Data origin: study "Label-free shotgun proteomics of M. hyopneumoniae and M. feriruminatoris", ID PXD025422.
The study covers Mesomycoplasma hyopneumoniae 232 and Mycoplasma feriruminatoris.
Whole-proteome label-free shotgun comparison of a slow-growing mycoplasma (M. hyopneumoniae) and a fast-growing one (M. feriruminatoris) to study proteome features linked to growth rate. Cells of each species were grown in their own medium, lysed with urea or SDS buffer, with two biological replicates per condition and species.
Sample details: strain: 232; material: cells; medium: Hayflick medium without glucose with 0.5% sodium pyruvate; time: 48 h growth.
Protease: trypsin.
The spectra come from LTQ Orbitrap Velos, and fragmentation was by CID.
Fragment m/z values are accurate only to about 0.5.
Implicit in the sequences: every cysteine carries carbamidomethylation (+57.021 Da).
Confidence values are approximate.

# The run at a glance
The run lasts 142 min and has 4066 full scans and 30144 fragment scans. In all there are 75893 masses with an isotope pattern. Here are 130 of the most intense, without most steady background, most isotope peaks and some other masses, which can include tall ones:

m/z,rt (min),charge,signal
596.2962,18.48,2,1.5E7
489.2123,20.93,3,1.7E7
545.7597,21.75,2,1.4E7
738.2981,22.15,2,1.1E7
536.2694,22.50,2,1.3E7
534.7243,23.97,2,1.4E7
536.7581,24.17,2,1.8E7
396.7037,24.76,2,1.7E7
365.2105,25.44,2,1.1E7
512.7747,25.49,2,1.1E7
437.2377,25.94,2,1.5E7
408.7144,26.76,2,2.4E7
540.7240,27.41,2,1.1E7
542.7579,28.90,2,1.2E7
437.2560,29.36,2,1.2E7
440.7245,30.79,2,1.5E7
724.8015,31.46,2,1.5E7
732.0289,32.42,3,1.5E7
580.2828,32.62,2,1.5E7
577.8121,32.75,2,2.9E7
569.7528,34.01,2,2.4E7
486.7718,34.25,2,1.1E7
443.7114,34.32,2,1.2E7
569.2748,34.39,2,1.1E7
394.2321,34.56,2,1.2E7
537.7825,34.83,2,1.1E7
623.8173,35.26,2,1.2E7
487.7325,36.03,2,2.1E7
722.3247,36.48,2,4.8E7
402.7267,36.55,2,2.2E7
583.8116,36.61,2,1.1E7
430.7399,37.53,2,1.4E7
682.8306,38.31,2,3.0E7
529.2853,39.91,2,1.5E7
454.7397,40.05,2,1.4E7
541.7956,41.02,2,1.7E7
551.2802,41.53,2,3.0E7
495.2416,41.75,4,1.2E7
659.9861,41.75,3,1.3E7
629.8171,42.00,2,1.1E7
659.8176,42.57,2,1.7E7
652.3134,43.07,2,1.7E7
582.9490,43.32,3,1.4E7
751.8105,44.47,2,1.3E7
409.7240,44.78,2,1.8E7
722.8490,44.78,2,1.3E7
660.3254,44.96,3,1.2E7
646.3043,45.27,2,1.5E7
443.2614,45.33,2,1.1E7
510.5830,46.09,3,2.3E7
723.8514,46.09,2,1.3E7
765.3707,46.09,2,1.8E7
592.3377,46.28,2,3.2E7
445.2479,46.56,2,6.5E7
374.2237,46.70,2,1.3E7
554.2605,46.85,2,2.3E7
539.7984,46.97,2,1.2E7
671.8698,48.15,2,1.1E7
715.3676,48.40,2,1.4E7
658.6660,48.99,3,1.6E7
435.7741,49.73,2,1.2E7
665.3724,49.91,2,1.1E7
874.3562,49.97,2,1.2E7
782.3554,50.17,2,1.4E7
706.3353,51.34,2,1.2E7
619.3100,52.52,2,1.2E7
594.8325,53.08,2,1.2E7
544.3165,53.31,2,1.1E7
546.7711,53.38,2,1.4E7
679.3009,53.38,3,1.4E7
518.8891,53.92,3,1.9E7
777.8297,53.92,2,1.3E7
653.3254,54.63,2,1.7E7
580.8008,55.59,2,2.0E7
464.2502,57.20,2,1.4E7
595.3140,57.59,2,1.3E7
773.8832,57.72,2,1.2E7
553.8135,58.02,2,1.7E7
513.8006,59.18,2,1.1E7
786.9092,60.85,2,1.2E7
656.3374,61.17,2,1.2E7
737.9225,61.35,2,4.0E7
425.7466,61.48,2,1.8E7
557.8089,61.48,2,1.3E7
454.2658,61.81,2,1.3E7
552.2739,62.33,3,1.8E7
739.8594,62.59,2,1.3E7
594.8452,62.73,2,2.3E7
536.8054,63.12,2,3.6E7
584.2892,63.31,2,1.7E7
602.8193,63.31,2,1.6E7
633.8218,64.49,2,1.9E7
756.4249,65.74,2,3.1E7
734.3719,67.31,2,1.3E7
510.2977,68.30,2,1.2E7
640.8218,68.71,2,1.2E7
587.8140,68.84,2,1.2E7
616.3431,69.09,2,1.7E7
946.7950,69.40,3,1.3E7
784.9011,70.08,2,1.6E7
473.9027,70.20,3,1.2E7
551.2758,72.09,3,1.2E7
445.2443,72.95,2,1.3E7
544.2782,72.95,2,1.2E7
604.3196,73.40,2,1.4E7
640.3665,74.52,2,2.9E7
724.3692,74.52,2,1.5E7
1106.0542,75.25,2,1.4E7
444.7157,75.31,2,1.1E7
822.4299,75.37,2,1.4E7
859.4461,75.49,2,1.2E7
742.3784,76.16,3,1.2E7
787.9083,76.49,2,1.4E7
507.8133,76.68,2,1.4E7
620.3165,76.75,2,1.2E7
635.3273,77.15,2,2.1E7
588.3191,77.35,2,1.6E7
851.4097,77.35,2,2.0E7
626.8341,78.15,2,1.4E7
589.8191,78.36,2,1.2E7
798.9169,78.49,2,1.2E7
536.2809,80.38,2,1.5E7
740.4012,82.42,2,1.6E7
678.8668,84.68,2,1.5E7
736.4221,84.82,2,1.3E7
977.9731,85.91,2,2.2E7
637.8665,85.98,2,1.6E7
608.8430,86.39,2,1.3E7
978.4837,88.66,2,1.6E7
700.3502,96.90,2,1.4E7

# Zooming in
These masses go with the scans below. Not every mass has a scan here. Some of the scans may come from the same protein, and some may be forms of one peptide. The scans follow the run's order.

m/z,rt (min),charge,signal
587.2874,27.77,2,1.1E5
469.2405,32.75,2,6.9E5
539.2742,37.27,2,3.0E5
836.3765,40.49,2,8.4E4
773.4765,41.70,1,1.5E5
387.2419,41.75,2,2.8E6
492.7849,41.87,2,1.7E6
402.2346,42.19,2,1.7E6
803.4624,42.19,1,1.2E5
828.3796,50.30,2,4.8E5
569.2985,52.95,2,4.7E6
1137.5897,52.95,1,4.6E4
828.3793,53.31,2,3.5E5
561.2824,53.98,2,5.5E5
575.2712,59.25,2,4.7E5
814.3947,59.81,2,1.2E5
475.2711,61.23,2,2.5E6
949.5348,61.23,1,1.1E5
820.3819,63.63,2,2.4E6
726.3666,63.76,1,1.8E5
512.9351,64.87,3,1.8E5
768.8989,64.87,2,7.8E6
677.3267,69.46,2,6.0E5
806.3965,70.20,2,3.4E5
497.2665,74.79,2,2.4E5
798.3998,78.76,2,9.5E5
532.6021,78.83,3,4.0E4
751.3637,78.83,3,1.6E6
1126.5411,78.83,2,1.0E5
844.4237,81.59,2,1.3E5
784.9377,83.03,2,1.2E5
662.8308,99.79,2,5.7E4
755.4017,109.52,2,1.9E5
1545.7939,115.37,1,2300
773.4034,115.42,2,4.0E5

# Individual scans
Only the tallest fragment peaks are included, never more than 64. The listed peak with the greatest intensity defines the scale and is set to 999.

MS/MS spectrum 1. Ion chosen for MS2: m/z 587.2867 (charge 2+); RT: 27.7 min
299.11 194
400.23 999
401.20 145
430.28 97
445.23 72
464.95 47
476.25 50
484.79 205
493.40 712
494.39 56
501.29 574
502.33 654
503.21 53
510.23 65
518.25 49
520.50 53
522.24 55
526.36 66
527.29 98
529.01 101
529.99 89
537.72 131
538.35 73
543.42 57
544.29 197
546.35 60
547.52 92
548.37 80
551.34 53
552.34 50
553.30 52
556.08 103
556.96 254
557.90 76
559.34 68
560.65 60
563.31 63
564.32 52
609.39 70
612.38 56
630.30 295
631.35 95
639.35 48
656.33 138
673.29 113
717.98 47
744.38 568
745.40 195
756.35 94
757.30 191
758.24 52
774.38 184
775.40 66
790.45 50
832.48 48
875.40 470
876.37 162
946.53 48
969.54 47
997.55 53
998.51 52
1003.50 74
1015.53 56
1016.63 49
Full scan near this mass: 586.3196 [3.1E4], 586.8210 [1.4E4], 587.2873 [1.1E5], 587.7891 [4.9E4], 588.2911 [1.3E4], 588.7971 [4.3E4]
Matched peaks:
- 400.23: y4
- 493.40: y9-H2O^2+
- 502.33: y9^2+
- 501.29: y5
- 744.38: y7
- 875.40: y8
- 630.30: y6
- 544.29: b5
- 745.40: y7 isotope
- 299.11: b3
- 757.30: b7-NH3
- 774.38: b7
- 876.37: y8 isotope
- 401.20: y4 isotope
- 656.33: b6-NH3
- 537.72: y10^2+
- 673.29: b6
- 527.29: b5-NH3
- 430.28: b4
- 631.35: y6 isotope
- 756.35: b7-H2O
- 1003.50: y9
- 775.40: b7 isotope
- 612.38: y6-H2O
- 758.24: b7-NH3 isotope
Peptide: VAQMNETPGAR
How sure: 99%

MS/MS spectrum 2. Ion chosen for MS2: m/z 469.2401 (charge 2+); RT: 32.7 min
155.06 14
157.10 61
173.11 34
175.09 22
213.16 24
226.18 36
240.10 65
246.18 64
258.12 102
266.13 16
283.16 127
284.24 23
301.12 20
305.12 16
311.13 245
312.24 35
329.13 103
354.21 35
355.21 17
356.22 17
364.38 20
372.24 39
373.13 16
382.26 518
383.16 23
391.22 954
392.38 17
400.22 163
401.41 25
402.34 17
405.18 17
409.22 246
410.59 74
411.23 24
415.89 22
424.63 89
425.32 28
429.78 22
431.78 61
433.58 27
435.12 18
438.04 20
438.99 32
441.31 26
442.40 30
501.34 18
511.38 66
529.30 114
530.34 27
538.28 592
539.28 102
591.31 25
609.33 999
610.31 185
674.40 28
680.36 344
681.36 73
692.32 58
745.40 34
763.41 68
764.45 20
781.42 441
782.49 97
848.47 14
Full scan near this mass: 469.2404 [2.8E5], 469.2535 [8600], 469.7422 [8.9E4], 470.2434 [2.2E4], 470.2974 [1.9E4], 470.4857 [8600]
Matched peaks:
- 609.33: y5
- 391.22: y3-H2O or y7^2+
- 538.28: y4
- 382.26: b5-H2O
- 781.42: y7
- 680.36: y6
- 409.22: y3
- 311.13: b4-H2O
- 610.31: y5 isotope
- 400.22: b5
- 529.30: b6
- 329.13: b4
- 258.12: b3
- 539.28: y4 isotope
- 782.49: y7 isotope
- 681.36: y6 isotope
- 240.10: b3-H2O
- 246.18: y2
- 692.32: b7
- 372.24: a5
- 745.40: b8-H2O
- 674.40: b7-H2O
- 530.34: b6 isotope
- 401.41: b5 isotope
- 591.31: y5-H2O
- 383.16: b5-H2O isotope
- 175.09: y1
Peptide: GVTAAEYAR
How sure: 99%

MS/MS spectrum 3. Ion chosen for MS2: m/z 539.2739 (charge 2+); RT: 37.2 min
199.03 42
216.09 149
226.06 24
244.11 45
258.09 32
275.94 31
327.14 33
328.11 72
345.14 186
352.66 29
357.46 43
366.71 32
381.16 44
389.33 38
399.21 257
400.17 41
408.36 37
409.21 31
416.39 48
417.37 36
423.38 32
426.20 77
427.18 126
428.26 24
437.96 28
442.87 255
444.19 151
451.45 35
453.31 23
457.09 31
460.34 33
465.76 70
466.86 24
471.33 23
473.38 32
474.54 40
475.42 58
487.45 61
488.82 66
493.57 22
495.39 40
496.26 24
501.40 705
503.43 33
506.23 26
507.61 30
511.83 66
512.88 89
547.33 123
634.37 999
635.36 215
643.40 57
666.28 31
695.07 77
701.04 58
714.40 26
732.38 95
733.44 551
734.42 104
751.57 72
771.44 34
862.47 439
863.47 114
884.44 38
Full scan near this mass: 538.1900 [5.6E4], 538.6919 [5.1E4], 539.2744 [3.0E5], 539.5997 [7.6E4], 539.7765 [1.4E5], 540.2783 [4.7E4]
Matched peaks:
- 634.37: y6
- 733.44: y7
- 862.47: y8
- 635.36: y6 isotope
- 345.14: b3
- 444.19: b4
- 216.09: b2
- 427.18: b4-NH3
- 547.33: y5
- 863.47: y8 isotope
- 734.42: y7 isotope
- 426.20: b4-H2O
- 328.11: b3-NH3
- 199.03: b2-NH3
- 389.33: y3
- 460.34: y4
- 327.14: b3-H2O
- 428.26: b4-NH3 isotope
Peptide: TNEVSSALEK
How sure: 99%

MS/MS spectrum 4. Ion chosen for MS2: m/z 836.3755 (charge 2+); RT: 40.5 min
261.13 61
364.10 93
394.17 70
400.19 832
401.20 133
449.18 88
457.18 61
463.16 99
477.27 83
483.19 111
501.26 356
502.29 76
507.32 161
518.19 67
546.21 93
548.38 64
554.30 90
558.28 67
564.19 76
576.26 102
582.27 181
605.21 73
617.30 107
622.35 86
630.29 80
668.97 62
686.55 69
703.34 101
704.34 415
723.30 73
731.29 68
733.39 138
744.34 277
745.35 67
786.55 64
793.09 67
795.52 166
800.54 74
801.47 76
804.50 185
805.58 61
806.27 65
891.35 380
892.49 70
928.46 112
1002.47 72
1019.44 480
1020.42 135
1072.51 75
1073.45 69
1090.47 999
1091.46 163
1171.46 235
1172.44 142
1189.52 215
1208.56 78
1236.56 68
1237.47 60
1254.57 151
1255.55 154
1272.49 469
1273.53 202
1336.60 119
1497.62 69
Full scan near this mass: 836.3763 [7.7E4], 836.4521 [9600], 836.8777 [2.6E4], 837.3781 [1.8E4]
Relative to scan 1, the neutral mass is about 498.18 Da heavier. Shared peaks include scan 1's y4, y5, y6 and y7. Shifted by that mass: that scan's b4 to 928.46 (b8 here), b6 to 1171.46 (b10 here), b7 to 1272.49 (b11 here).
Matched peaks:
- 1090.47: y10
- 400.19: y4
- 1019.44: y9
- 1272.49: b11
- 891.35: y8
- 501.26: y5
- 744.34: y7
- 1171.46: b10
- 1189.52: y11
- 1273.53: b11 isotope
- 582.27: b5
- 1091.46: y10 isotope
- 1255.55: b11-NH3
- 1254.57: b11-H2O
- 1172.44: b10 isotope
- 733.39: y13-H2O^2+
- 1020.42: y9 isotope
- 401.20: y4 isotope
- 1336.60: y12
- 928.46: b8
- 483.19: b4
- 546.21: y10^2+
- 554.30: a5
- 630.29: y6
- 502.29: y5 isotope
- 564.19: b5-H2O
- 1072.51: y10-H2O
- 1002.47: y9-NH3
- 892.49: y8 isotope
- 1497.62: b14
- 745.35: y7 isotope
- 793.09: y14^2+
- 668.97: y12^2+
Peptide: STM(ox)FVAQM(ox)NETPGAR
How sure: 99%

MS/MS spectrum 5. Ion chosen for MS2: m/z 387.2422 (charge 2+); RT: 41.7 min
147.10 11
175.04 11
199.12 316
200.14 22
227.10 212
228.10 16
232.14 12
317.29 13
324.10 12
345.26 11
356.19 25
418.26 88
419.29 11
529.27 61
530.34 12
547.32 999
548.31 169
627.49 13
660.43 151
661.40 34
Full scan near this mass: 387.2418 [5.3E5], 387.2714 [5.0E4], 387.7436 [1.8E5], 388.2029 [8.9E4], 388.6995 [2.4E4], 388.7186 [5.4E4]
Matched peaks:
- 547.32: y5
- 199.12: a2
- 227.10: b2
- 548.31: y5 isotope
- 660.43: y6
- 418.26: y4
- 529.27: y5-H2O
- 661.40: y6 isotope
- 356.19: b3
- 419.29: y4 isotope
- 147.10: y1
Peptide: LLETGIK
How sure: 95%

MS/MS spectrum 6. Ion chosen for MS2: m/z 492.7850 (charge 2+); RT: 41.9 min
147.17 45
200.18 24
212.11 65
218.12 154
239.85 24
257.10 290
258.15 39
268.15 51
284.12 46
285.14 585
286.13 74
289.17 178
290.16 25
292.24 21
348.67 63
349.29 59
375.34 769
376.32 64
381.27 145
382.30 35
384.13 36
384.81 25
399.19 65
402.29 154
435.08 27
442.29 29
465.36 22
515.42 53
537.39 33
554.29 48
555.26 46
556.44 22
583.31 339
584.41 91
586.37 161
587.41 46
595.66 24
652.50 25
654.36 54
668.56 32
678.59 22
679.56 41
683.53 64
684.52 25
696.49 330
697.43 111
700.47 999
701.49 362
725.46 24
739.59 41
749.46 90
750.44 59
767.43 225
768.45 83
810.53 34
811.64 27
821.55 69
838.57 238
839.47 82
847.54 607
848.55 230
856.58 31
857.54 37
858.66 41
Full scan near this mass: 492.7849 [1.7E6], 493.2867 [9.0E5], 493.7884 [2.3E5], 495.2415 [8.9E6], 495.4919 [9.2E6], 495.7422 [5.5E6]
Matched peaks:
- 700.47: y7
- 847.54: y8
- 285.14: b2
- 701.49: y7 isotope
- 583.31: b5
- 696.49: b6
- 257.10: a2
- 838.57: b8
- 848.55: y8 isotope
- 767.43: b7
- 289.17: y3
- 586.37: y6
- 218.12: y2
- 402.29: y4
- 381.27: b3-H2O
- 697.43: b6 isotope
- 584.41: b5 isotope
- 749.46: b7-H2O
- 768.45: b7 isotope
- 839.47: b8 isotope
- 399.19: b3
- 515.42: y5
- 587.41: y6 isotope
- 147.17: y1
- 200.18: y2-H2O
Peptide: HFNAIIAAK
How sure: 99%

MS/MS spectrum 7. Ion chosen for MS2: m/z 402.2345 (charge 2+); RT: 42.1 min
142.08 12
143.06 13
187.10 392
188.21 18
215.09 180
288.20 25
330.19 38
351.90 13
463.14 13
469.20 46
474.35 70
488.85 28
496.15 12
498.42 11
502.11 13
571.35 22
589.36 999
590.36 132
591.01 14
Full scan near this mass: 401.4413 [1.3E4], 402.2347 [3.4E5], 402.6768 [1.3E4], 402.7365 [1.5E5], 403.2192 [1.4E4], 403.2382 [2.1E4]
Matched peaks:
- 589.36: y5
- 187.10: a2
- 215.09: b2
- 590.36: y5 isotope
- 474.35: y4
- 330.19: b3
- 288.20: y2
- 571.35: y5-H2O
Peptide: TIDSVIR
How sure: 95%

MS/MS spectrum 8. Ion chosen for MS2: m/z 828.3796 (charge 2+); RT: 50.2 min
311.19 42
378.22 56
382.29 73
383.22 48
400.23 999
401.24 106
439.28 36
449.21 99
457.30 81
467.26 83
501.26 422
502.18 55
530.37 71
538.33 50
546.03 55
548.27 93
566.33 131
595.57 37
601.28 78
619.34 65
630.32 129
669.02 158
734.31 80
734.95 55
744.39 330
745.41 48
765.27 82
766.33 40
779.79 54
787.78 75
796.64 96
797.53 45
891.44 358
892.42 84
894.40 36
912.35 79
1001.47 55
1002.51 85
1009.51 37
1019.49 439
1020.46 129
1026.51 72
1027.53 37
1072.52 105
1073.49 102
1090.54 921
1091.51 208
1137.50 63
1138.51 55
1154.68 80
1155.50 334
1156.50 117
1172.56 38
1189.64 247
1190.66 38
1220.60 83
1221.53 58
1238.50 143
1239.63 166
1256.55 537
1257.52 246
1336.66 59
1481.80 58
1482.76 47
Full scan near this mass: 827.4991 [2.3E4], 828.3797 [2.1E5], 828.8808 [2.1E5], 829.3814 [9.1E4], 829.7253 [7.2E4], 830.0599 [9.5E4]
Relative to scan 4, this peptide measures about 15.99 Da lighter. The peaks in common include that scan's y5, y6, y7, y8, y9, y10, y11 and y12^2+. Moved by the same mass: that scan's b4 to 467.26, b5 to 566.33, b8 to 912.35, b10 to 1155.50, b11 to 1256.55.
Matched peaks:
- 400.23: y4
- 1090.54: y10
- 1256.55: b11
- 1019.49: y9
- 501.26: y5
- 891.44: y8
- 1155.50: b10
- 744.39: y7
- 1189.64: y11
- 1257.52: b11 isotope
- 1091.51: y10 isotope
- 669.02: y12^2+
- 1238.50: b11-H2O
- 566.33: b5
- 630.32: y6
- 1020.46: y9 isotope
- 1156.50: b10 isotope
- 401.24: y4 isotope
- 1072.52: y10-H2O
- 449.21: b4-H2O
- 548.27: b5-H2O
- 1002.51: y9-NH3
- 892.42: y8 isotope
- 467.26: b4
- 765.27: b7
- 734.31: y13^2+
- 912.35: b8
- 382.29: y4-H2O
- 1026.51: b9
- 619.34: b6-H2O
- 1137.50: b10-H2O
- 1481.80: b14
- 1001.47: y9-H2O
- 502.18: y5 isotope
- 538.33: a5
- 745.41: y7 isotope
- 1482.76: b14 isotope
- 766.33: b7 isotope
- 1190.66: y11 isotope
- 1172.56: y11-NH3
- 1027.53: b9 isotope
- 1009.51: b9-NH3
- 439.28: a4
- 894.40: b8-H2O
Peptide: STMFVAQM(ox)NETPGAR
How sure: 99%

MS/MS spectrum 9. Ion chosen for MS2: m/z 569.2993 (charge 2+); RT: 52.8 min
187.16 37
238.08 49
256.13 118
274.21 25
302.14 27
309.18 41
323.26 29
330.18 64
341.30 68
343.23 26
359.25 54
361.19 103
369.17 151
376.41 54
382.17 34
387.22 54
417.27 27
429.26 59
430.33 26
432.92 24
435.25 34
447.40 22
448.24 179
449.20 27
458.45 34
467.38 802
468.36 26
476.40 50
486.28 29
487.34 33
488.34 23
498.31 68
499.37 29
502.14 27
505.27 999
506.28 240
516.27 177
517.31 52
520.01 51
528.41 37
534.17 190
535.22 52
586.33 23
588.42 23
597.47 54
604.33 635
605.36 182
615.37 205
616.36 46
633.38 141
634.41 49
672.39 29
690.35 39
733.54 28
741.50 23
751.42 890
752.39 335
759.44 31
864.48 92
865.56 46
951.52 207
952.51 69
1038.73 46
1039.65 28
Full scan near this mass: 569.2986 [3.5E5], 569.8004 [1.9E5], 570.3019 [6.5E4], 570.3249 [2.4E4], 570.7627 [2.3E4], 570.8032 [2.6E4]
Matched peaks:
- 505.27: y5
- 751.42: y7
- 467.38: y9-H2O^2+
- 604.33: y6
- 752.39: y7 isotope
- 506.28: y5 isotope
- 951.52: y9
- 615.37: b6-H2O
- 534.17: b5
- 605.36: y6 isotope
- 448.24: y4
- 516.27: b5-H2O
- 369.17: b4-H2O
- 633.38: b6
- 256.13: b3-H2O
- 361.19: y3
- 864.48: y8
- 952.51: y9 isotope
- 359.25: a4
- 387.22: b4
- 517.31: b5-H2O isotope
- 535.22: b5 isotope
- 634.41: b6 isotope
- 616.36: b6-H2O isotope
- 865.56: y8 isotope
- 690.35: b7
- 187.16: b2
- 487.34: y5-H2O
- 759.44: b8-H2O
- 672.39: b7-H2O
- 449.20: y4 isotope
- 343.23: y3-H2O
- 274.21: b3
- 586.33: y6-H2O
Peptide: VSSIFVGSGER
How sure: 99%

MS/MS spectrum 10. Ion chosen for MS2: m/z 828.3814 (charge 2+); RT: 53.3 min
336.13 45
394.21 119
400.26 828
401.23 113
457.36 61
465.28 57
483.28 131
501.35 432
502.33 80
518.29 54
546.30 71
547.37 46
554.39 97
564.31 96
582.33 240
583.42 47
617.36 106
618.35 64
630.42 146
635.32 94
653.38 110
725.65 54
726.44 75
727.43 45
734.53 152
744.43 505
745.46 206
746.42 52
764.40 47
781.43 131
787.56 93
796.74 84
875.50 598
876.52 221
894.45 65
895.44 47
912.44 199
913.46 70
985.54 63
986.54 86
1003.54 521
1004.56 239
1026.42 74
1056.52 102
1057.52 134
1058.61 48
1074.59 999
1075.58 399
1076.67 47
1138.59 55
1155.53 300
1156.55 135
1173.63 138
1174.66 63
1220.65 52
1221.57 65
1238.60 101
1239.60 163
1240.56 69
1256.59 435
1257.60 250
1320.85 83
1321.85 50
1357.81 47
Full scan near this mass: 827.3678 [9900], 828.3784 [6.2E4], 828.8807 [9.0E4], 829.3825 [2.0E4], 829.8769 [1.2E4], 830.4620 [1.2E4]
Same precursor as scan 8, but 3 min later. A modification may sit on another residue here, which would move the fragments between the two sites. Shared peaks include that scan's b9, b10, b11, y4, y5, y6, y7 and y13^2+.
Matched peaks:
- 1074.59: y10
- 400.26: y4
- 875.50: y8
- 1003.54: y9
- 744.43: y7
- 1256.59: b11
- 501.35: y5
- 1075.58: y10 isotope
- 1155.53: b10
- 1257.60: b11 isotope
- 582.33: b5
- 1004.56: y9 isotope
- 876.52: y8 isotope
- 745.46: y7 isotope
- 912.44: b8
- 1239.60: b11-NH3
- 734.53: y13^2+
- 630.42: y6
- 1173.63: y11
- 1156.55: b10 isotope
- 1057.52: y10-NH3
- 483.28: b4
- 781.43: b7
- 401.23: y4 isotope
- 653.38: b6
- 1056.52: y10-H2O
- 1238.60: b11-H2O
- 554.39: a5
- 564.31: b5-H2O
- 635.32: b6-H2O
- 986.54: y9-NH3
- 1320.85: y12
- 726.44: y7-H2O
- 1026.42: b9
- 913.46: b8 isotope
- 1240.56: b11-NH3 isotope
- 894.45: b8-H2O
- 1174.66: y11 isotope
- 985.54: y9-H2O
- 465.28: b4-H2O
- 1138.59: b10-NH3
- 1321.85: y12 isotope
- 1058.61: y10-NH3 isotope
- 583.42: b5 isotope
- 764.40: b7-NH3
- 336.13: b3
Peptide: STM(ox)FVAQMNETPGAR
How sure: 99%

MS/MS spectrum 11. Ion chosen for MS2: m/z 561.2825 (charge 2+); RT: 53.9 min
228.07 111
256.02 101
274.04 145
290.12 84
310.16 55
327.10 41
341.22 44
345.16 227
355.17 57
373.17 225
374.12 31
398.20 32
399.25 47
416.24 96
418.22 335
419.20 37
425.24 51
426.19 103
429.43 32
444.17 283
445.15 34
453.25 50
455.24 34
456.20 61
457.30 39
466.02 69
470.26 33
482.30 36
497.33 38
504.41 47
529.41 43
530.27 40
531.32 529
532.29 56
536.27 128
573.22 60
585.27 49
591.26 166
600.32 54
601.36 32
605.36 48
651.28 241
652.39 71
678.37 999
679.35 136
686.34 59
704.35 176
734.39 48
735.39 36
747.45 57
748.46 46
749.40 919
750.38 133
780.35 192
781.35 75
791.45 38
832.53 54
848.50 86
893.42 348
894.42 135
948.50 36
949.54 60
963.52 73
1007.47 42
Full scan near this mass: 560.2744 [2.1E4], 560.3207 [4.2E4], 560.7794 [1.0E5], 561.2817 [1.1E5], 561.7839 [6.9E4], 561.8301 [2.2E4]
Matched peaks:
- 678.37: y5
- 749.40: y6
- 531.32: y4
- 418.22: y3
- 444.17: b5
- 345.16: a4
- 373.17: b4
- 704.35: b7
- 591.26: b6
- 274.04: b3
- 679.35: y5 isotope
- 750.38: y6 isotope
- 426.19: b5-H2O
- 256.02: b3-H2O
- 848.50: y7
- 290.12: y2
- 963.52: y8
- 573.22: b6-H2O
- 686.34: b7-H2O
- 355.17: b4-H2O
- 532.29: y4 isotope
- 832.53: b8
- 419.20: y3 isotope
- 482.30: y8^2+
- 445.15: b5 isotope
- 374.12: b4 isotope
Peptide: ASDVAFIQDR
How sure: 99%

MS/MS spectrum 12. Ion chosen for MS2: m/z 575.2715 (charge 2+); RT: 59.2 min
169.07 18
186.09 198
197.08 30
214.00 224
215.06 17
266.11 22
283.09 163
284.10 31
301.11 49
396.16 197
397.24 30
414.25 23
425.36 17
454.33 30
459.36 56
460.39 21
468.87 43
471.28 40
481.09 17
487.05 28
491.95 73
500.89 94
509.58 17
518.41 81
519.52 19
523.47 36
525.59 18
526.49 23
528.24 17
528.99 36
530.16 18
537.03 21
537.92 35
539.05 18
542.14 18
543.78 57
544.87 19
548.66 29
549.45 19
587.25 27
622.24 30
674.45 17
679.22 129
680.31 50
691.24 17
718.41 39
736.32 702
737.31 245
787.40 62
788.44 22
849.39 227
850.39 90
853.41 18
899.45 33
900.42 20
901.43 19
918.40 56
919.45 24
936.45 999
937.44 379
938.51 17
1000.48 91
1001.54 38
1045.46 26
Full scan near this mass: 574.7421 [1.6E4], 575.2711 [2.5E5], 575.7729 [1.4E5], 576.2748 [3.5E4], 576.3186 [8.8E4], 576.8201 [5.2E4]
Matched peaks:
- 936.45: y9
- 736.32: y7
- 937.44: y9 isotope
- 737.31: y7 isotope
- 849.39: y8
- 214.00: b2
- 186.09: a2
- 396.16: b4-H2O
- 283.09: b3-H2O
- 679.22: y6
- 500.89: b10^2+
- 1000.48: b10
- 850.39: y8 isotope
- 518.41: y10^2+
- 918.40: y9-H2O
- 680.31: y6 isotope
- 301.11: b3
- 468.87: y9^2+
- 471.28: b5
- 718.41: y7-H2O
- 1001.54: b10 isotope
- 899.45: b9
- 454.33: b5-NH3
- 197.08: b2-NH3
- 622.24: y5
- 919.45: y9-H2O isotope
- 414.25: b4
- 900.42: b9 isotope
- 528.24: b6
Peptide: NVSIGGYHATM
How sure: 99%

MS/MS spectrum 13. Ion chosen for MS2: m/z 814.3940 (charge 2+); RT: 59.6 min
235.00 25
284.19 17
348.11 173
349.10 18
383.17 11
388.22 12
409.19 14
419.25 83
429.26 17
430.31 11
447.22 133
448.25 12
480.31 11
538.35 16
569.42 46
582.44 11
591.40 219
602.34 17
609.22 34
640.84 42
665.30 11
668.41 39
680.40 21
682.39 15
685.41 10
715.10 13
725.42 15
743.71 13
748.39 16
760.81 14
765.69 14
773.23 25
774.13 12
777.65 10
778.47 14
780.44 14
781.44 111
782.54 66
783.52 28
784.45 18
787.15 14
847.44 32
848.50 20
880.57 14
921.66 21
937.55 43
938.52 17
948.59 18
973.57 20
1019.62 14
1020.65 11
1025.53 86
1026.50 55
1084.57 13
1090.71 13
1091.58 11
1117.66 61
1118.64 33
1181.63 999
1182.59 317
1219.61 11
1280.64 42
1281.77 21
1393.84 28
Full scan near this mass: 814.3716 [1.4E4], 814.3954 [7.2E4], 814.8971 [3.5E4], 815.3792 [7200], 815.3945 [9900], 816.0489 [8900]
Compared with scan 2, this peptide measures about 690.31 Da heavier. Shared peaks include that scan's y5, y6 and y7. Moved by the same mass: scan 2's b6 to 1219.61 (b12 here).
Matched peaks:
- 1181.63: y11
- 1182.59: y11 isotope
- 591.40: y11^2+ or y5-H2O
- 348.11: b3
- 447.22: b4
- 781.44: y7
- 419.25: a4
- 782.54: y7 isotope
- 937.55: y9
- 640.84: y12^2+
- 1280.64: y12
- 609.22: y5
- 847.44: b8
- 1393.84: y13
- 235.00: b2
- 1281.77: y12 isotope
- 680.40: y6
- 848.50: b8 isotope
- 938.52: y9 isotope
- 748.39: b7
- 448.25: b4 isotope
- 1219.61: b12
Peptide: SM(ox)IVPM(ox)GVTAAEYAR
How sure: 99%

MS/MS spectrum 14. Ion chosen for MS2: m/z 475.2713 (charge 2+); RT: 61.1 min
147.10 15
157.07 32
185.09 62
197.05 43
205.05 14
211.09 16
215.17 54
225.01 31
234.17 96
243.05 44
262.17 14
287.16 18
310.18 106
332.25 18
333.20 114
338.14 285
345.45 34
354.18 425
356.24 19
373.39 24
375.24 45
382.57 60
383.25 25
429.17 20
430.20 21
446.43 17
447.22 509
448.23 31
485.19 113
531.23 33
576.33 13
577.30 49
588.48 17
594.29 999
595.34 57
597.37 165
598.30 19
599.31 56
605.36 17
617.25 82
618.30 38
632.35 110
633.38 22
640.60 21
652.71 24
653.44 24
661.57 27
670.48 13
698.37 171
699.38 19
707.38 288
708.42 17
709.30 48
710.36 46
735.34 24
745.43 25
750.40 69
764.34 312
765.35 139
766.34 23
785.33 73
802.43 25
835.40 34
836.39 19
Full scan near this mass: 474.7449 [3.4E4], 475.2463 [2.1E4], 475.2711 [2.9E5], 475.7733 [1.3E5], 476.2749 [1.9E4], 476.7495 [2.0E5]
Matched peaks:
- 594.29: y5
- 447.22: y4
- 354.18: y6^2+
- 707.38: y6
- 338.14: b3-H2O
- 698.37: b6-H2O
- 333.20: y3
- 485.19: b4-H2O
- 234.17: y2
- 617.25: b5
- 785.33: b7-H2O
- 595.34: y5 isotope
- 599.31: b5-H2O
- 577.30: y5-NH3
- 243.05: b2
- 618.30: b5 isotope
- 225.01: b2-H2O
- 448.23: y4 isotope
- 802.43: y7-H2O
- 430.20: y4-NH3
- 708.42: y6 isotope
- 147.10: y1
Peptide: EIIFNVSK
How sure: 99%

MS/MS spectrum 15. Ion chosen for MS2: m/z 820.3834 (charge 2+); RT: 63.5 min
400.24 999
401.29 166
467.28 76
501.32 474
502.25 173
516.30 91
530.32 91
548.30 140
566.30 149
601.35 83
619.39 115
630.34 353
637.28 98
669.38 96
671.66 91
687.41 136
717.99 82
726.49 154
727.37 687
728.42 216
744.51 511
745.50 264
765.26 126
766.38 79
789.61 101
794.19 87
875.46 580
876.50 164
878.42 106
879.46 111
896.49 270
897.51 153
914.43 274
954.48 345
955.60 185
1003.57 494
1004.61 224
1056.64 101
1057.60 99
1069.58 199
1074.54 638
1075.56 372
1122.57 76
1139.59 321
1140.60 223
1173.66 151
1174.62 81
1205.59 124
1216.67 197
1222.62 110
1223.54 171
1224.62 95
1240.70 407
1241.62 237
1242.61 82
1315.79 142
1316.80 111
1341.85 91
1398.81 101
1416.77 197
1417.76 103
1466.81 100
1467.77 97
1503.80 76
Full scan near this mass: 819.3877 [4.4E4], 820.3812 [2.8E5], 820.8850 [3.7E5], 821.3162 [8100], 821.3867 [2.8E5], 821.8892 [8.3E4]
Against scan 8, the neutral mass is about 15.99 Da lighter. The peaks in common include that scan's b4, b5, y4, y5, y6 and y7. Shifted by that mass: that scan's b8 to 896.49, b10 to 1139.59, b11 to 1240.70, y8 to 875.46, y9 to 1003.57.
Matched peaks:
- 400.24: y4
- 727.37: y7-NH3
- 1074.54: y10
- 875.46: y8
- 744.51: y7
- 1003.57: y9
- 501.32: y5
- 1240.70: b11
- 1075.56: y10 isotope
- 630.34: y6
- 1139.59: b10
- 896.49: b8
- 745.50: y7 isotope
- 1241.62: b11 isotope
- 1004.61: y9 isotope
- 1140.60: b10 isotope
- 728.42: y7-NH3 isotope
- 502.25: y5 isotope
- 1223.54: b11-NH3
- 401.29: y4 isotope
- 876.50: y8 isotope
- 726.49: y13^2+ or y7-H2O
- 897.51: b8 isotope
- 1173.66: y11
- 566.30: b5
- 548.30: b5-H2O
- 619.39: b6-H2O
- 879.46: b8-NH3
- 1222.62: b11-H2O
- 878.42: b8-H2O
- 637.28: b6
- 1224.62: b11-NH3 isotope
- 1174.62: y11 isotope
- 467.28: b4
- 1122.57: b10-NH3
Peptide: STMFVAQMNETPGAR
How sure: 99%

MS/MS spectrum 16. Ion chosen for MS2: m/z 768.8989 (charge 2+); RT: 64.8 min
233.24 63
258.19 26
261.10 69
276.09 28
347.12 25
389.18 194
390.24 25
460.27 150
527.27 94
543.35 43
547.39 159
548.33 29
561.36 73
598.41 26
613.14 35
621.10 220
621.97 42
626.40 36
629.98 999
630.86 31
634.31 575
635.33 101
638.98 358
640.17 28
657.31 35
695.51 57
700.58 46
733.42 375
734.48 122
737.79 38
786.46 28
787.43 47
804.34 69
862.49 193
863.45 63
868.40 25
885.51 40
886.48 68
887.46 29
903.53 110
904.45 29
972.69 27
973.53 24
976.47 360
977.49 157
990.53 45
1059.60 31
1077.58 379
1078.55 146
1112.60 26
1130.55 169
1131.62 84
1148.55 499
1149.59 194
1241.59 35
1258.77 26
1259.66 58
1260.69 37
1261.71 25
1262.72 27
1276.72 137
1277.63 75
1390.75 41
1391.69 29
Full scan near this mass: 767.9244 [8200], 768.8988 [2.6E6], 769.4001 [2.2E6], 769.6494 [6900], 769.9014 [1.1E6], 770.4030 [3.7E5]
Compared with scan 3, the neutral mass is about 459.25 Da heavier. The peaks in common include scan 3's y5, y6, y7 and y8. Moved by the same mass: scan 3's b3 to 804.34 (b7 here), b4 to 903.53 (b8 here).
Matched peaks:
- 629.98: y12-H2O^2+
- 634.31: y6
- 1148.55: y11
- 1077.58: y10
- 733.42: y7
- 976.47: y9
- 638.98: y12^2+
- 389.18: b3 or y3
- 1149.59: y11 isotope
- 862.49: y8
- 1130.55: b11-H2O or y11-H2O
- 547.39: y5
- 977.49: y9 isotope
- 460.27: b4 or y4
- 1078.55: y10 isotope
- 1276.72: y12
- 734.48: y7 isotope
- 903.53: b8
- 635.33: y6 isotope
- 1277.63: y12 isotope
- 561.36: b5
- 804.34: b7
- 261.10: b2
- 886.48: b8-NH3
- 233.24: a2
- 863.45: y8 isotope
- 1259.66: y12-NH3
- 695.51: y13^2+
- 787.43: b7-NH3
- 990.53: b9
- 543.35: b5-H2O
- 1390.75: b13
- 885.51: b8-H2O
- 1260.69: y12-NH3 isotope
- 657.31: b6-H2O
- 887.46: b8-NH3 isotope
- 548.33: y5 isotope
- 904.45: b8 isotope
- 1391.69: b13 isotope
- 786.46: b7-H2O
- 276.09: y2
- 1258.77: y12-H2O
- 258.19: y2-H2O
Peptide: FIQATNEVSSALEK
How sure: 99%

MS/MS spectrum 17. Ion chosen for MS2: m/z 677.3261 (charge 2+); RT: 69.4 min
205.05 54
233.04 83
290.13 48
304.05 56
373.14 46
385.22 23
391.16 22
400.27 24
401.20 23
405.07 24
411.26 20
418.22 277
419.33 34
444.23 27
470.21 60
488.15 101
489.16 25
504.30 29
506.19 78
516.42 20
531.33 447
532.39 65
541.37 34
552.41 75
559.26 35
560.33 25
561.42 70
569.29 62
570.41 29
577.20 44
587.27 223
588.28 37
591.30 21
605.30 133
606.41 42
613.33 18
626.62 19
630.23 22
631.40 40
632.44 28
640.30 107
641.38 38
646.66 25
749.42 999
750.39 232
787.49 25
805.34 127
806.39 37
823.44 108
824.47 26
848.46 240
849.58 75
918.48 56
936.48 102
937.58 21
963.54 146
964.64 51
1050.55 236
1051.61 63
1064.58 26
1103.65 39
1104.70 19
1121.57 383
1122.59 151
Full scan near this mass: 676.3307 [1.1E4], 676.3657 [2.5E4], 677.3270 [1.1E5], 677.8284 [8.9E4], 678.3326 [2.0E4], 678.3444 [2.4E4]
Against scan 11, the neutral mass is about 232.09 Da heavier. Shared peaks include that scan's y2, y3, y4, y6, y7 and y8. Shifted by that mass: that scan's b3 to 506.19 (b5 here), b4 to 605.30 (b6 here), b6 to 823.44 (b8 here), b7 to 936.48 (b9 here), b8 to 1064.58 (b10 here).
Matched peaks:
- 749.42: y6
- 531.33: y4
- 1121.57: y10
- 418.22: y3
- 848.46: y7
- 1050.55: y9
- 750.39: y6 isotope
- 587.27: b6-H2O
- 1122.59: y10 isotope
- 963.54: y8
- 605.30: b6
- 805.34: b8-H2O
- 823.44: b8
- 936.48: b9
- 488.15: b5-H2O
- 233.04: b2
- 506.19: b5
- 849.58: y7 isotope
- 561.42: y10^2+
- 532.39: y4 isotope
- 1051.61: y9 isotope
- 918.48: b9-H2O
- 304.05: b3
- 205.05: a2
- 964.64: y8 isotope
- 290.13: y2
- 373.14: b4-H2O
- 606.41: b6 isotope
- 1103.65: y10-H2O
- 588.28: b6-H2O isotope
- 806.39: b8-H2O isotope
- 419.33: y3 isotope
- 824.47: b8 isotope
- 1064.58: b10
- 400.27: y3-H2O
- 391.16: b4
- 937.58: b9 isotope
Peptide: TMASDVAFIQDR
How sure: 99%

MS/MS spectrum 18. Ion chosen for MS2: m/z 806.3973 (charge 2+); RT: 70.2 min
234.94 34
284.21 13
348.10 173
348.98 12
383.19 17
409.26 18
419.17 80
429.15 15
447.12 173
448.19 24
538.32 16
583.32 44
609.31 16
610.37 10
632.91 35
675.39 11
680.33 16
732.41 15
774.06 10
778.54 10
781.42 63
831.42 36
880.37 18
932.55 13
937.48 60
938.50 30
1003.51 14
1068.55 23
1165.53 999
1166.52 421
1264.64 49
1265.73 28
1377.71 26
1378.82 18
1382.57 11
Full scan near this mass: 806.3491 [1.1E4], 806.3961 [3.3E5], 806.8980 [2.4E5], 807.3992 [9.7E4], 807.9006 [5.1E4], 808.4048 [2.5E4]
Against scan 13, this peptide measures about 15.99 Da lighter. Shared peaks include that scan's b2, b3, b4, y5, y6, y7 and y9. Moved by the same mass, divided by the ion's charge: scan 13's b7 to 732.41, b8 to 831.42, y11 to 1165.53, y12 to 1264.64, y12^2+ to 632.91.
Matched peaks:
- 1165.53: y11
- 1166.52: y11 isotope
- 348.10: b3
- 447.12: b4
- 419.17: a4
- 781.42: y7
- 937.48: y9
- 1264.64: y12
- 583.32: y11^2+
- 831.42: b8
- 632.91: y12^2+
- 234.94: b2
- 938.50: y9 isotope
- 1265.73: y12 isotope
- 1377.71: y13
- 448.19: b4 isotope
- 1068.55: y10
- 1378.82: y13 isotope
- 409.26: y3
- 609.31: y5
- 538.32: y4
- 680.33: y6
- 732.41: b7
- 1003.51: b10
- 932.55: b9
Peptide: SM(ox)IVPMGVTAAEYAR
How sure: 99%

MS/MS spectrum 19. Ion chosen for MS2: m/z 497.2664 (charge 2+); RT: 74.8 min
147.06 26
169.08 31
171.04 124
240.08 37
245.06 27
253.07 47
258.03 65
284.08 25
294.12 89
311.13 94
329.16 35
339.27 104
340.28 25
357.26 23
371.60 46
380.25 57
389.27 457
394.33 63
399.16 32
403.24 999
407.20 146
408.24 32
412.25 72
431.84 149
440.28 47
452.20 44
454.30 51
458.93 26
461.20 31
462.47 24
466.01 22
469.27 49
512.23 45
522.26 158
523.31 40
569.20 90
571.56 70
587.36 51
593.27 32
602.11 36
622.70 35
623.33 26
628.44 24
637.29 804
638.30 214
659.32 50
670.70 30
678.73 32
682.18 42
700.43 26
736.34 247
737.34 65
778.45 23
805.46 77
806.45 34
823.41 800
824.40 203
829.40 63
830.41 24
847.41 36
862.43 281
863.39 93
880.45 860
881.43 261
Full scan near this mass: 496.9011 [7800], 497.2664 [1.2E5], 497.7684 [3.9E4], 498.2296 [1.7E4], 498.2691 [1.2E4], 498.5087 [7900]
Matched peaks:
- 403.24: y7-H2O^2+
- 880.45: y8
- 637.29: y5
- 823.41: y7
- 389.27: y3-H2O
- 862.43: y8-H2O
- 881.43: y8 isotope
- 736.34: y6
- 638.30: y5 isotope
- 824.40: y7 isotope
- 522.26: y4
- 431.84: y8-H2O^2+
- 407.20: y3
- 171.04: b2
- 339.27: b4-H2O
- 569.20: b6-H2O
- 294.12: y2
- 805.46: y7-H2O
- 258.03: b3
- 737.34: y6 isotope
- 829.40: b8-H2O
- 587.36: b6
- 523.31: y4 isotope
- 240.08: b3-H2O
- 847.41: b8
- 329.16: a4
- 408.24: y3 isotope
- 700.43: b7
- 147.06: y1
- 830.41: b8-H2O isotope
- 357.26: b4
Peptide: IGSVDDLFK
How sure: 99%

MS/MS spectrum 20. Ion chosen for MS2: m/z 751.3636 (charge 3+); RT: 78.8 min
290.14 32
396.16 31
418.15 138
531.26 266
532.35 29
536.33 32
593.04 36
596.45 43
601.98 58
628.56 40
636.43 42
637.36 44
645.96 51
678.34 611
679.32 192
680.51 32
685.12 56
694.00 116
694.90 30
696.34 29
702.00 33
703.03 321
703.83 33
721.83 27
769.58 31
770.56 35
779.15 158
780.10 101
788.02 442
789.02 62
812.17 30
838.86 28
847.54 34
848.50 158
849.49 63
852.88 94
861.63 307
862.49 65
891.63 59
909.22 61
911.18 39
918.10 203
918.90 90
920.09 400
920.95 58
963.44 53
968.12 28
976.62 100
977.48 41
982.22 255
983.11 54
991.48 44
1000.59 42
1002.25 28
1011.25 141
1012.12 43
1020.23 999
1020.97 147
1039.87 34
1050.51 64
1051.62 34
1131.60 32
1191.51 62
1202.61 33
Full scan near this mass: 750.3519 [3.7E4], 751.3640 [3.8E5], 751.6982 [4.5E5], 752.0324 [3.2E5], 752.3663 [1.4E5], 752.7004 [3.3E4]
Against scan 17, the neutral mass is about 898.43 Da heavier. Recurring here: that scan's y2, y3, y4, y7, y8 and y9. Shifted by that mass: scan 17's b2 to 1131.60 (b11 here), b3 to 1202.61 (b12 here).
Matched peaks:
- 1020.23: y19^2+
- 678.34: y5
- 788.02: b16^2+
- 920.09: y17^2+
- 703.03: b14^2+
- 861.63: b17^2+
- 531.26: y4
- 982.22: b19^2+
- 918.10: b18^2+
- 679.32: y5 isotope
- 848.50: y7
- 779.15: b16-H2O^2+ or b16-NH3^2+
- 1011.25: y19-H2O^2+
- 418.15: y3
- 694.00: b14-H2O^2+
- 976.62: y18^2+
- 852.88: b17-NH3^2+ or b17-H2O^2+
- 1050.51: y9
- 849.49: y7 isotope
- 891.63: y16^2+
- 963.44: y8
- 1000.59: b10
- 1051.62: y9 isotope
- 1202.61: b12
- 1131.60: b11
- 290.14: y2
- 396.16: b4-H2O
- 532.35: y4 isotope
Peptide: NVSIGGYHATMASDVAFIQDR
How sure: 99%

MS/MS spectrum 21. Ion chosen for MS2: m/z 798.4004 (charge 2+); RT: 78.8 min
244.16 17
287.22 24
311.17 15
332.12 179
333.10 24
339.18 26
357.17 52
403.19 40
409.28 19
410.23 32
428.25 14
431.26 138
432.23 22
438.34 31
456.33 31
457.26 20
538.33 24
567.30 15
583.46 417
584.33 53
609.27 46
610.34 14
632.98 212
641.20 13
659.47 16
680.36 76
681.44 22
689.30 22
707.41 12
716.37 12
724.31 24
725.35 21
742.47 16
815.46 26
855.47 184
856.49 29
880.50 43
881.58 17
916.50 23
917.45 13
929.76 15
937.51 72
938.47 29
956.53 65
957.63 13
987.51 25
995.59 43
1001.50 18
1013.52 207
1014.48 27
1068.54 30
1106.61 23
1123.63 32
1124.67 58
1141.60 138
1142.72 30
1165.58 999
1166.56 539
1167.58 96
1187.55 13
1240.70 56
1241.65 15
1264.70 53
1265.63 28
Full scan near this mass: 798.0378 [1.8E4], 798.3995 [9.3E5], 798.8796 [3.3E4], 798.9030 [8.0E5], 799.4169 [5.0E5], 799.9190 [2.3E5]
Compared with scan 18, the neutral mass is about 15.99 Da lighter. The peaks in common include that scan's y5, y6, y9, y10, y11, y11^2+, y12 and y12^2+. Moved by the same mass: that scan's b3 to 332.12, b4 to 431.26, b7 to 716.37, b8 to 815.46, b9 to 916.50.
Matched peaks:
- 1165.58: y11
- 1166.56: y11 isotope
- 583.46: y11^2+
- 632.98: y12^2+
- 332.12: b3
- 431.26: b4
- 680.36: y6
- 937.51: y9
- 1264.70: y12
- 609.27: y5
- 880.50: y8
- 403.19: a4
- 1068.54: y10
- 938.47: y9 isotope
- 1265.63: y12 isotope
- 815.46: b8
- 987.51: b10
- 538.33: y4
- 916.50: b9
- 681.44: y6 isotope
- 432.23: b4 isotope
- 689.30: y13^2+
- 409.28: y3
- 881.58: y8 isotope
- 610.34: y5 isotope
- 917.45: b9 isotope
- 716.37: b7
Peptide: SMIVPMGVTAAEYAR
How sure: 99%

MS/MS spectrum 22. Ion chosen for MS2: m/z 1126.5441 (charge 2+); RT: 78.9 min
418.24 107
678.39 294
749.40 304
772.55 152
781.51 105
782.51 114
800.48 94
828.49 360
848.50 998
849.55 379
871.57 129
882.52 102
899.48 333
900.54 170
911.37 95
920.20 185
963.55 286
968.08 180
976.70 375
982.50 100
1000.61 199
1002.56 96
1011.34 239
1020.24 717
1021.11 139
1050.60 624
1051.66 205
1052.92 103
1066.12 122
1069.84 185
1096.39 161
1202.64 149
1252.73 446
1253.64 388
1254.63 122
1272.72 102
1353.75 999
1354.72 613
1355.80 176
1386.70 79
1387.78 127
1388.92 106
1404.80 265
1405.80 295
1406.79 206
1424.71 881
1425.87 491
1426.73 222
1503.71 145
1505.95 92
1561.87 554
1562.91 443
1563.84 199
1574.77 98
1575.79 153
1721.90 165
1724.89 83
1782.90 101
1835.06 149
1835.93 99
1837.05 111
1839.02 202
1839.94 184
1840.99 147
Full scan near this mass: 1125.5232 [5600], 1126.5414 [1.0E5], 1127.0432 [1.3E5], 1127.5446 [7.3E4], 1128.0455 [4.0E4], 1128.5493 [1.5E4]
Same neutral mass as scan 20, in a different charge state and at about the same time. Recurring here: that scan's y3, y5, y7, y8, y9, y17^2+, y18^2+ and y19^2+.
Matched peaks:
- 1353.75: y12
- 848.50: y7
- 1424.71: y13
- 1020.24: y19^2+
- 1050.60: y9
- 1354.72: y12 isotope
- 1561.87: y14
- 1425.87: y13 isotope
- 1252.73: y11
- 1562.91: y14 isotope
- 1253.64: y11 isotope
- 849.55: y7 isotope
- 976.70: y18^2+
- 828.49: b8
- 899.48: b9
- 749.40: y6
- 678.39: y5
- 963.55: y8
- 1404.80: b14
- 1051.66: y9 isotope
- 1839.02: y17
- 1000.61: b10
- 920.20: y17^2+
- 1069.84: y20^2+
- 1839.94: y17 isotope
- 900.54: b9 isotope
- 1721.90: b17
- 772.55: y14-H2O^2+
- 1835.06: b18
- 1202.64: b12
- 1503.71: b15
- 871.57: a9
- 418.24: y3
- 781.51: y14^2+
- 1272.72: b13-NH3
- 882.52: b9-NH3
- 982.50: b10-H2O
- 1835.93: b18 isotope
- 1574.77: b16
- 800.48: a8
- 1724.89: y15
- 1386.70: b14-H2O
Peptide: NVSIGGYHATMASDVAFIQDR
How sure: 99%

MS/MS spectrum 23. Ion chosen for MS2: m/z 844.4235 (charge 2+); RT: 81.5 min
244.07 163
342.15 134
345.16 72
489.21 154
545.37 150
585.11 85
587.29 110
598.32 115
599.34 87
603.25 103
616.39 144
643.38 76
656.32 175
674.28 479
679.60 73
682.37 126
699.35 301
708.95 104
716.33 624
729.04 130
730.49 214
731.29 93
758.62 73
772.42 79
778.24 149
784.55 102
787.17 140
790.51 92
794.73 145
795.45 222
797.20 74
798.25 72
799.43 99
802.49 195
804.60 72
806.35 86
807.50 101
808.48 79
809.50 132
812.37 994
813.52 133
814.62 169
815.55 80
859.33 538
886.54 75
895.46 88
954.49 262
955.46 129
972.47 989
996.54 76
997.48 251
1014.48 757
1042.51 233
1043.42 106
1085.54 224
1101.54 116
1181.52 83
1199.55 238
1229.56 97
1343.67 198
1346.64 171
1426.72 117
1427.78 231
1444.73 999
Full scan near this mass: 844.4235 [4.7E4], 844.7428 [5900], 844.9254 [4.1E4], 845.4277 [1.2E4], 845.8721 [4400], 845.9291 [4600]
Matched peaks:
- 1444.73: b13
- 812.37: b7-NH3
- 972.47: y9
- 1014.48: b9
- 716.33: b6
- 859.33: y8
- 674.28: y6
- 699.35: b6-NH3
- 997.48: b9-NH3
- 1199.55: y11
- 1427.78: y13-H2O or b13-NH3
- 1085.54: y10
- 1343.67: b12
- 656.32: y6-H2O
- 1346.64: y12
- 244.07: y2
- 489.21: b4
- 342.15: b3
- 813.52: b7-NH3 isotope
- 1426.72: b13-H2O
- 1101.54: b10
- 587.29: y5
- 603.25: b5
- 1229.56: b11
- 1181.52: y11-H2O
- 996.54: b9-H2O
- 886.54: b8
- 345.16: y3
Peptide: NQVFNILGQSQNTPQ
How sure: 99%

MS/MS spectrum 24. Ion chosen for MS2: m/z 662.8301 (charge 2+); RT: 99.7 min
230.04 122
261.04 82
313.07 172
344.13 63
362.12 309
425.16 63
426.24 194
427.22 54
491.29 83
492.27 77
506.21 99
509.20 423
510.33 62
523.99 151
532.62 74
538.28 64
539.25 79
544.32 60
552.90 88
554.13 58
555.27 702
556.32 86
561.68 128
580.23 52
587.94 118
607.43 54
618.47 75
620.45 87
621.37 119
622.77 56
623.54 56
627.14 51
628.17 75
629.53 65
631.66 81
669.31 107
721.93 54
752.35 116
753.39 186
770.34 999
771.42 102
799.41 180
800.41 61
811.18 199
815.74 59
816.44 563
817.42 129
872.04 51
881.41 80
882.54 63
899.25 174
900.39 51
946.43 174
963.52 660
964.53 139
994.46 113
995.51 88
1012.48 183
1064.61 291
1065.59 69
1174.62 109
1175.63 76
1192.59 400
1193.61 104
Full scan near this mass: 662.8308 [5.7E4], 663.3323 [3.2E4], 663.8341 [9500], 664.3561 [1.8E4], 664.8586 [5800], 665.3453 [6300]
Matched peaks:
- 770.34: y6
- 555.27: b5
- 963.52: b8
- 816.44: b7
- 509.20: y4
- 1192.59: b10
- 362.12: y3
- 1064.61: b9
- 426.24: b4
- 753.39: y6-NH3
- 1012.48: y8
- 799.41: b7-NH3
- 899.25: y7
- 946.43: b8-NH3
- 313.07: b3
- 964.53: b8 isotope
- 817.42: b7 isotope
- 752.35: y6-H2O
- 994.46: y8-H2O
- 1174.62: b10-H2O
- 669.31: b6
- 1193.61: b10 isotope
- 771.42: y6 isotope
- 995.51: y8-H2O isotope
- 556.32: b5 isotope
- 491.29: y4-H2O
- 261.04: y2
- 881.41: y7-H2O
- 1065.59: b9 isotope
- 538.28: b5-NH3
- 344.13: y3-H2O
- 510.33: y4 isotope
- 800.41: b7-NH3 isotope
- 427.22: b4 isotope
- 900.39: y7 isotope
Peptide: ALQLENFFTQN
How sure: 99%

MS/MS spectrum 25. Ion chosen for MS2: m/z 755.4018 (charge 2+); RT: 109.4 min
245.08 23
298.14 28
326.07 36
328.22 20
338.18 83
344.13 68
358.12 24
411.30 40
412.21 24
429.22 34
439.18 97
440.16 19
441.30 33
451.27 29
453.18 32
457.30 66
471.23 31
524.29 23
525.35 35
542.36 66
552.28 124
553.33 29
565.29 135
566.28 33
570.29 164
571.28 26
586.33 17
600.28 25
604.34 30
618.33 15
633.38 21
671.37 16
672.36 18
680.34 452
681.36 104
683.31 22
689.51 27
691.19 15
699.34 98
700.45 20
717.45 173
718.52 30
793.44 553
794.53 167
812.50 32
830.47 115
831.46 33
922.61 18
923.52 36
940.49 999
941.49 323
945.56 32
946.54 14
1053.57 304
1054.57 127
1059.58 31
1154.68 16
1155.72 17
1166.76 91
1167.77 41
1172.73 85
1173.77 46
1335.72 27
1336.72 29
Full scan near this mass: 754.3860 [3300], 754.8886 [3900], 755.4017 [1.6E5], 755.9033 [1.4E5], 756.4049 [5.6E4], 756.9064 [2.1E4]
Matched peaks:
- 940.49: y7
- 793.44: y6
- 680.34: y5
- 941.49: y7 isotope
- 1053.57: y8
- 717.45: b6
- 794.53: y6 isotope
- 570.29: b5
- 565.29: y4
- 1054.57: y8 isotope
- 552.28: b5-H2O
- 830.47: b7
- 681.36: y5 isotope
- 699.34: b6-H2O
- 439.18: b4-H2O
- 1166.76: y9
- 1172.73: b10
- 338.18: y2
- 344.13: b3
- 542.36: a5
- 457.30: b4
- 1173.77: b10 isotope
- 1167.77: y9 isotope
- 923.52: y7-NH3
- 326.07: b3-H2O
- 429.22: a4
- 566.28: y4 isotope
- 831.46: b7 isotope
- 812.50: b7-H2O
- 945.56: b8
- 1059.58: b9
- 718.52: b6 isotope
- 451.27: y3
- 1336.72: b11 isotope
- 1335.72: b11
- 571.28: b5 isotope
- 245.08: b2
- 633.38: y10^2+
- 700.45: b6-H2O isotope
- 1154.68: b10-H2O
- 946.54: b8 isotope
Peptide: EDVLLFIDNIYR
How sure: 99%

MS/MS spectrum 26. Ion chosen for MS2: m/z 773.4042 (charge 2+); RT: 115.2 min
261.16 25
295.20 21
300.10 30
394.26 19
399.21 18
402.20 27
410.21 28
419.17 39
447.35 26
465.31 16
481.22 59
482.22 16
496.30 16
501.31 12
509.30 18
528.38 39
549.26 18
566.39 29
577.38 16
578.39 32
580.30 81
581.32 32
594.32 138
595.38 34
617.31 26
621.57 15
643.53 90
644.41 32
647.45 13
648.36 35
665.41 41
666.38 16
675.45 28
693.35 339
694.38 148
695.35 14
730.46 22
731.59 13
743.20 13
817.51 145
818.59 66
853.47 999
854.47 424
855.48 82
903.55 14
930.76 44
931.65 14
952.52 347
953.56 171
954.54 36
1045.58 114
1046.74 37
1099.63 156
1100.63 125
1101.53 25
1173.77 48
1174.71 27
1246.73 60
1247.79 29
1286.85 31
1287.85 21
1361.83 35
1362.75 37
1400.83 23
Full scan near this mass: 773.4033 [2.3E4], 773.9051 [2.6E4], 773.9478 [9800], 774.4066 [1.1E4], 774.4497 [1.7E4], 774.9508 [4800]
Matched peaks:
- 853.47: y7
- 854.47: y7 isotope
- 952.52: y8
- 693.35: b6
- 953.56: y8 isotope
- 1099.63: y9
- 694.38: b6 isotope
- 594.32: b5
- 1100.63: y9 isotope
- 643.53: y5
- 1246.73: y10
- 665.41: a6
- 419.17: a4
- 1362.75: y11 isotope
- 1361.83: y11
- 595.38: b5 isotope
- 644.41: y5 isotope
- 300.10: b3
- 566.39: a5
- 1247.79: y10 isotope
- 675.45: b6-H2O
- 447.35: b4
- 496.30: y4
- 903.55: b8
Peptide: ALDFFVPIFEGYK
How sure: 99%

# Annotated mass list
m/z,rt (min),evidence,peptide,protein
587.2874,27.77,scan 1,VAQMNETPGAR,F0F1 ATP synthase subunit beta (A0ABD4SXH8)
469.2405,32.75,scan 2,GVTAAEYAR,F0F1 ATP synthase subunit beta (A0ABD4SXH8)
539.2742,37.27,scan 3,TNEVSSALEK,F0F1 ATP synthase subunit beta (A0ABD4SXH8)
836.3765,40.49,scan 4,STM(ox)FVAQM(ox)NETPGAR,F0F1 ATP synthase subunit beta (A0ABD4SXH8)
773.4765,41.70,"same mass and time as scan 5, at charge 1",LLETGIK,F0F1 ATP synthase subunit beta (A0ABD4SXH8)
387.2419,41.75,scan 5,LLETGIK,F0F1 ATP synthase subunit beta (A0ABD4SXH8)
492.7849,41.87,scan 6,HFNAIIAAK,F0F1 ATP synthase subunit beta (A0ABD4SXH8)
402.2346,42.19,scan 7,TIDSVIR,F0F1 ATP synthase subunit beta (A0ABD4SXH8)
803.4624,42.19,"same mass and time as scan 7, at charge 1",TIDSVIR,F0F1 ATP synthase subunit beta (A0ABD4SXH8)
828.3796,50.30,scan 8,STMFVAQM(ox)NETPGAR,F0F1 ATP synthase subunit beta (A0ABD4SXH8)
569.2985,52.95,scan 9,VSSIFVGSGER,F0F1 ATP synthase subunit beta (A0ABD4SXH8)
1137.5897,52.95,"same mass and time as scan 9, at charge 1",VSSIFVGSGER,F0F1 ATP synthase subunit beta (A0ABD4SXH8)
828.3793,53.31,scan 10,STM(ox)FVAQMNETPGAR,F0F1 ATP synthase subunit beta (A0ABD4SXH8)
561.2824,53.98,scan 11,ASDVAFIQDR,F0F1 ATP synthase subunit beta (A0ABD4SXH8)
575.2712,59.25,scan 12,NVSIGGYHATM,F0F1 ATP synthase subunit beta (A0ABD4SXH8)
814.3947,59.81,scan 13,SM(ox)IVPM(ox)GVTAAEYAR,F0F1 ATP synthase subunit beta (A0ABD4SXH8)
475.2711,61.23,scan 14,EIIFNVSK,F0F1 ATP synthase subunit beta (A0ABD4SXH8)
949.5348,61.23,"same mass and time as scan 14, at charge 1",EIIFNVSK,F0F1 ATP synthase subunit beta (A0ABD4SXH8)
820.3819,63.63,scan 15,STMFVAQMNETPGAR,F0F1 ATP synthase subunit beta (A0ABD4SXH8)
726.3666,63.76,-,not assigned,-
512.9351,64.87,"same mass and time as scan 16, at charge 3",FIQATNEVSSALEK,F0F1 ATP synthase subunit beta (A0ABD4SXH8)
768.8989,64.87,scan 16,FIQATNEVSSALEK,F0F1 ATP synthase subunit beta (A0ABD4SXH8)
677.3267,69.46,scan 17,TMASDVAFIQDR,F0F1 ATP synthase subunit beta (A0ABD4SXH8)
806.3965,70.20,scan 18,SM(ox)IVPMGVTAAEYAR,F0F1 ATP synthase subunit beta (A0ABD4SXH8)
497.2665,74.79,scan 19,IGSVDDLFK,F0F1 ATP synthase subunit beta (A0ABD4SXH8)
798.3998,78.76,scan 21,SMIVPMGVTAAEYAR,F0F1 ATP synthase subunit beta (A0ABD4SXH8)
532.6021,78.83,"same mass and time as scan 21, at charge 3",SMIVPMGVTAAEYAR,F0F1 ATP synthase subunit beta (A0ABD4SXH8)
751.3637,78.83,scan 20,NVSIGGYHATMASDVAFIQDR,F0F1 ATP synthase subunit beta (A0ABD4SXH8)
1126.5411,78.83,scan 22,NVSIGGYHATMASDVAFIQDR,F0F1 ATP synthase subunit beta (A0ABD4SXH8)
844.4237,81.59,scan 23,NQVFNILGQSQNTPQ,F0F1 ATP synthase subunit beta (A0ABD4SXH8)
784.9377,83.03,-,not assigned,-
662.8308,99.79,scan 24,ALQLENFFTQN,F0F1 ATP synthase subunit beta (A0ABD4SXH8)
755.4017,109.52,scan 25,EDVLLFIDNIYR,F0F1 ATP synthase subunit beta (A0ABD4SXH8)
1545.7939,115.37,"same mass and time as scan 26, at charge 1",ALDFFVPIFEGYK,F0F1 ATP synthase subunit beta (A0ABD4SXH8)
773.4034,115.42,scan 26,ALDFFVPIFEGYK,F0F1 ATP synthase subunit beta (A0ABD4SXH8)

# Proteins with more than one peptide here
- Scans 1, 2, 3, 4, 5, 6, 7, 8, 9, 10, 11, 12, 13, 14, 15, 16, 17, 18, 19, 20, 21, 22, 23, 24, 25 and 26: 20 peptides of F0F1 ATP synthase subunit beta (FEF30_02980, A0ABD4SXH8, Mesomycoplasma hyopneumoniae). These scans cover residues 84-98, 123-142, 159-166, 171-181, 201-230, 235-281, 353-361, 393-403, 423-429 and 446-454 of its 457 residues.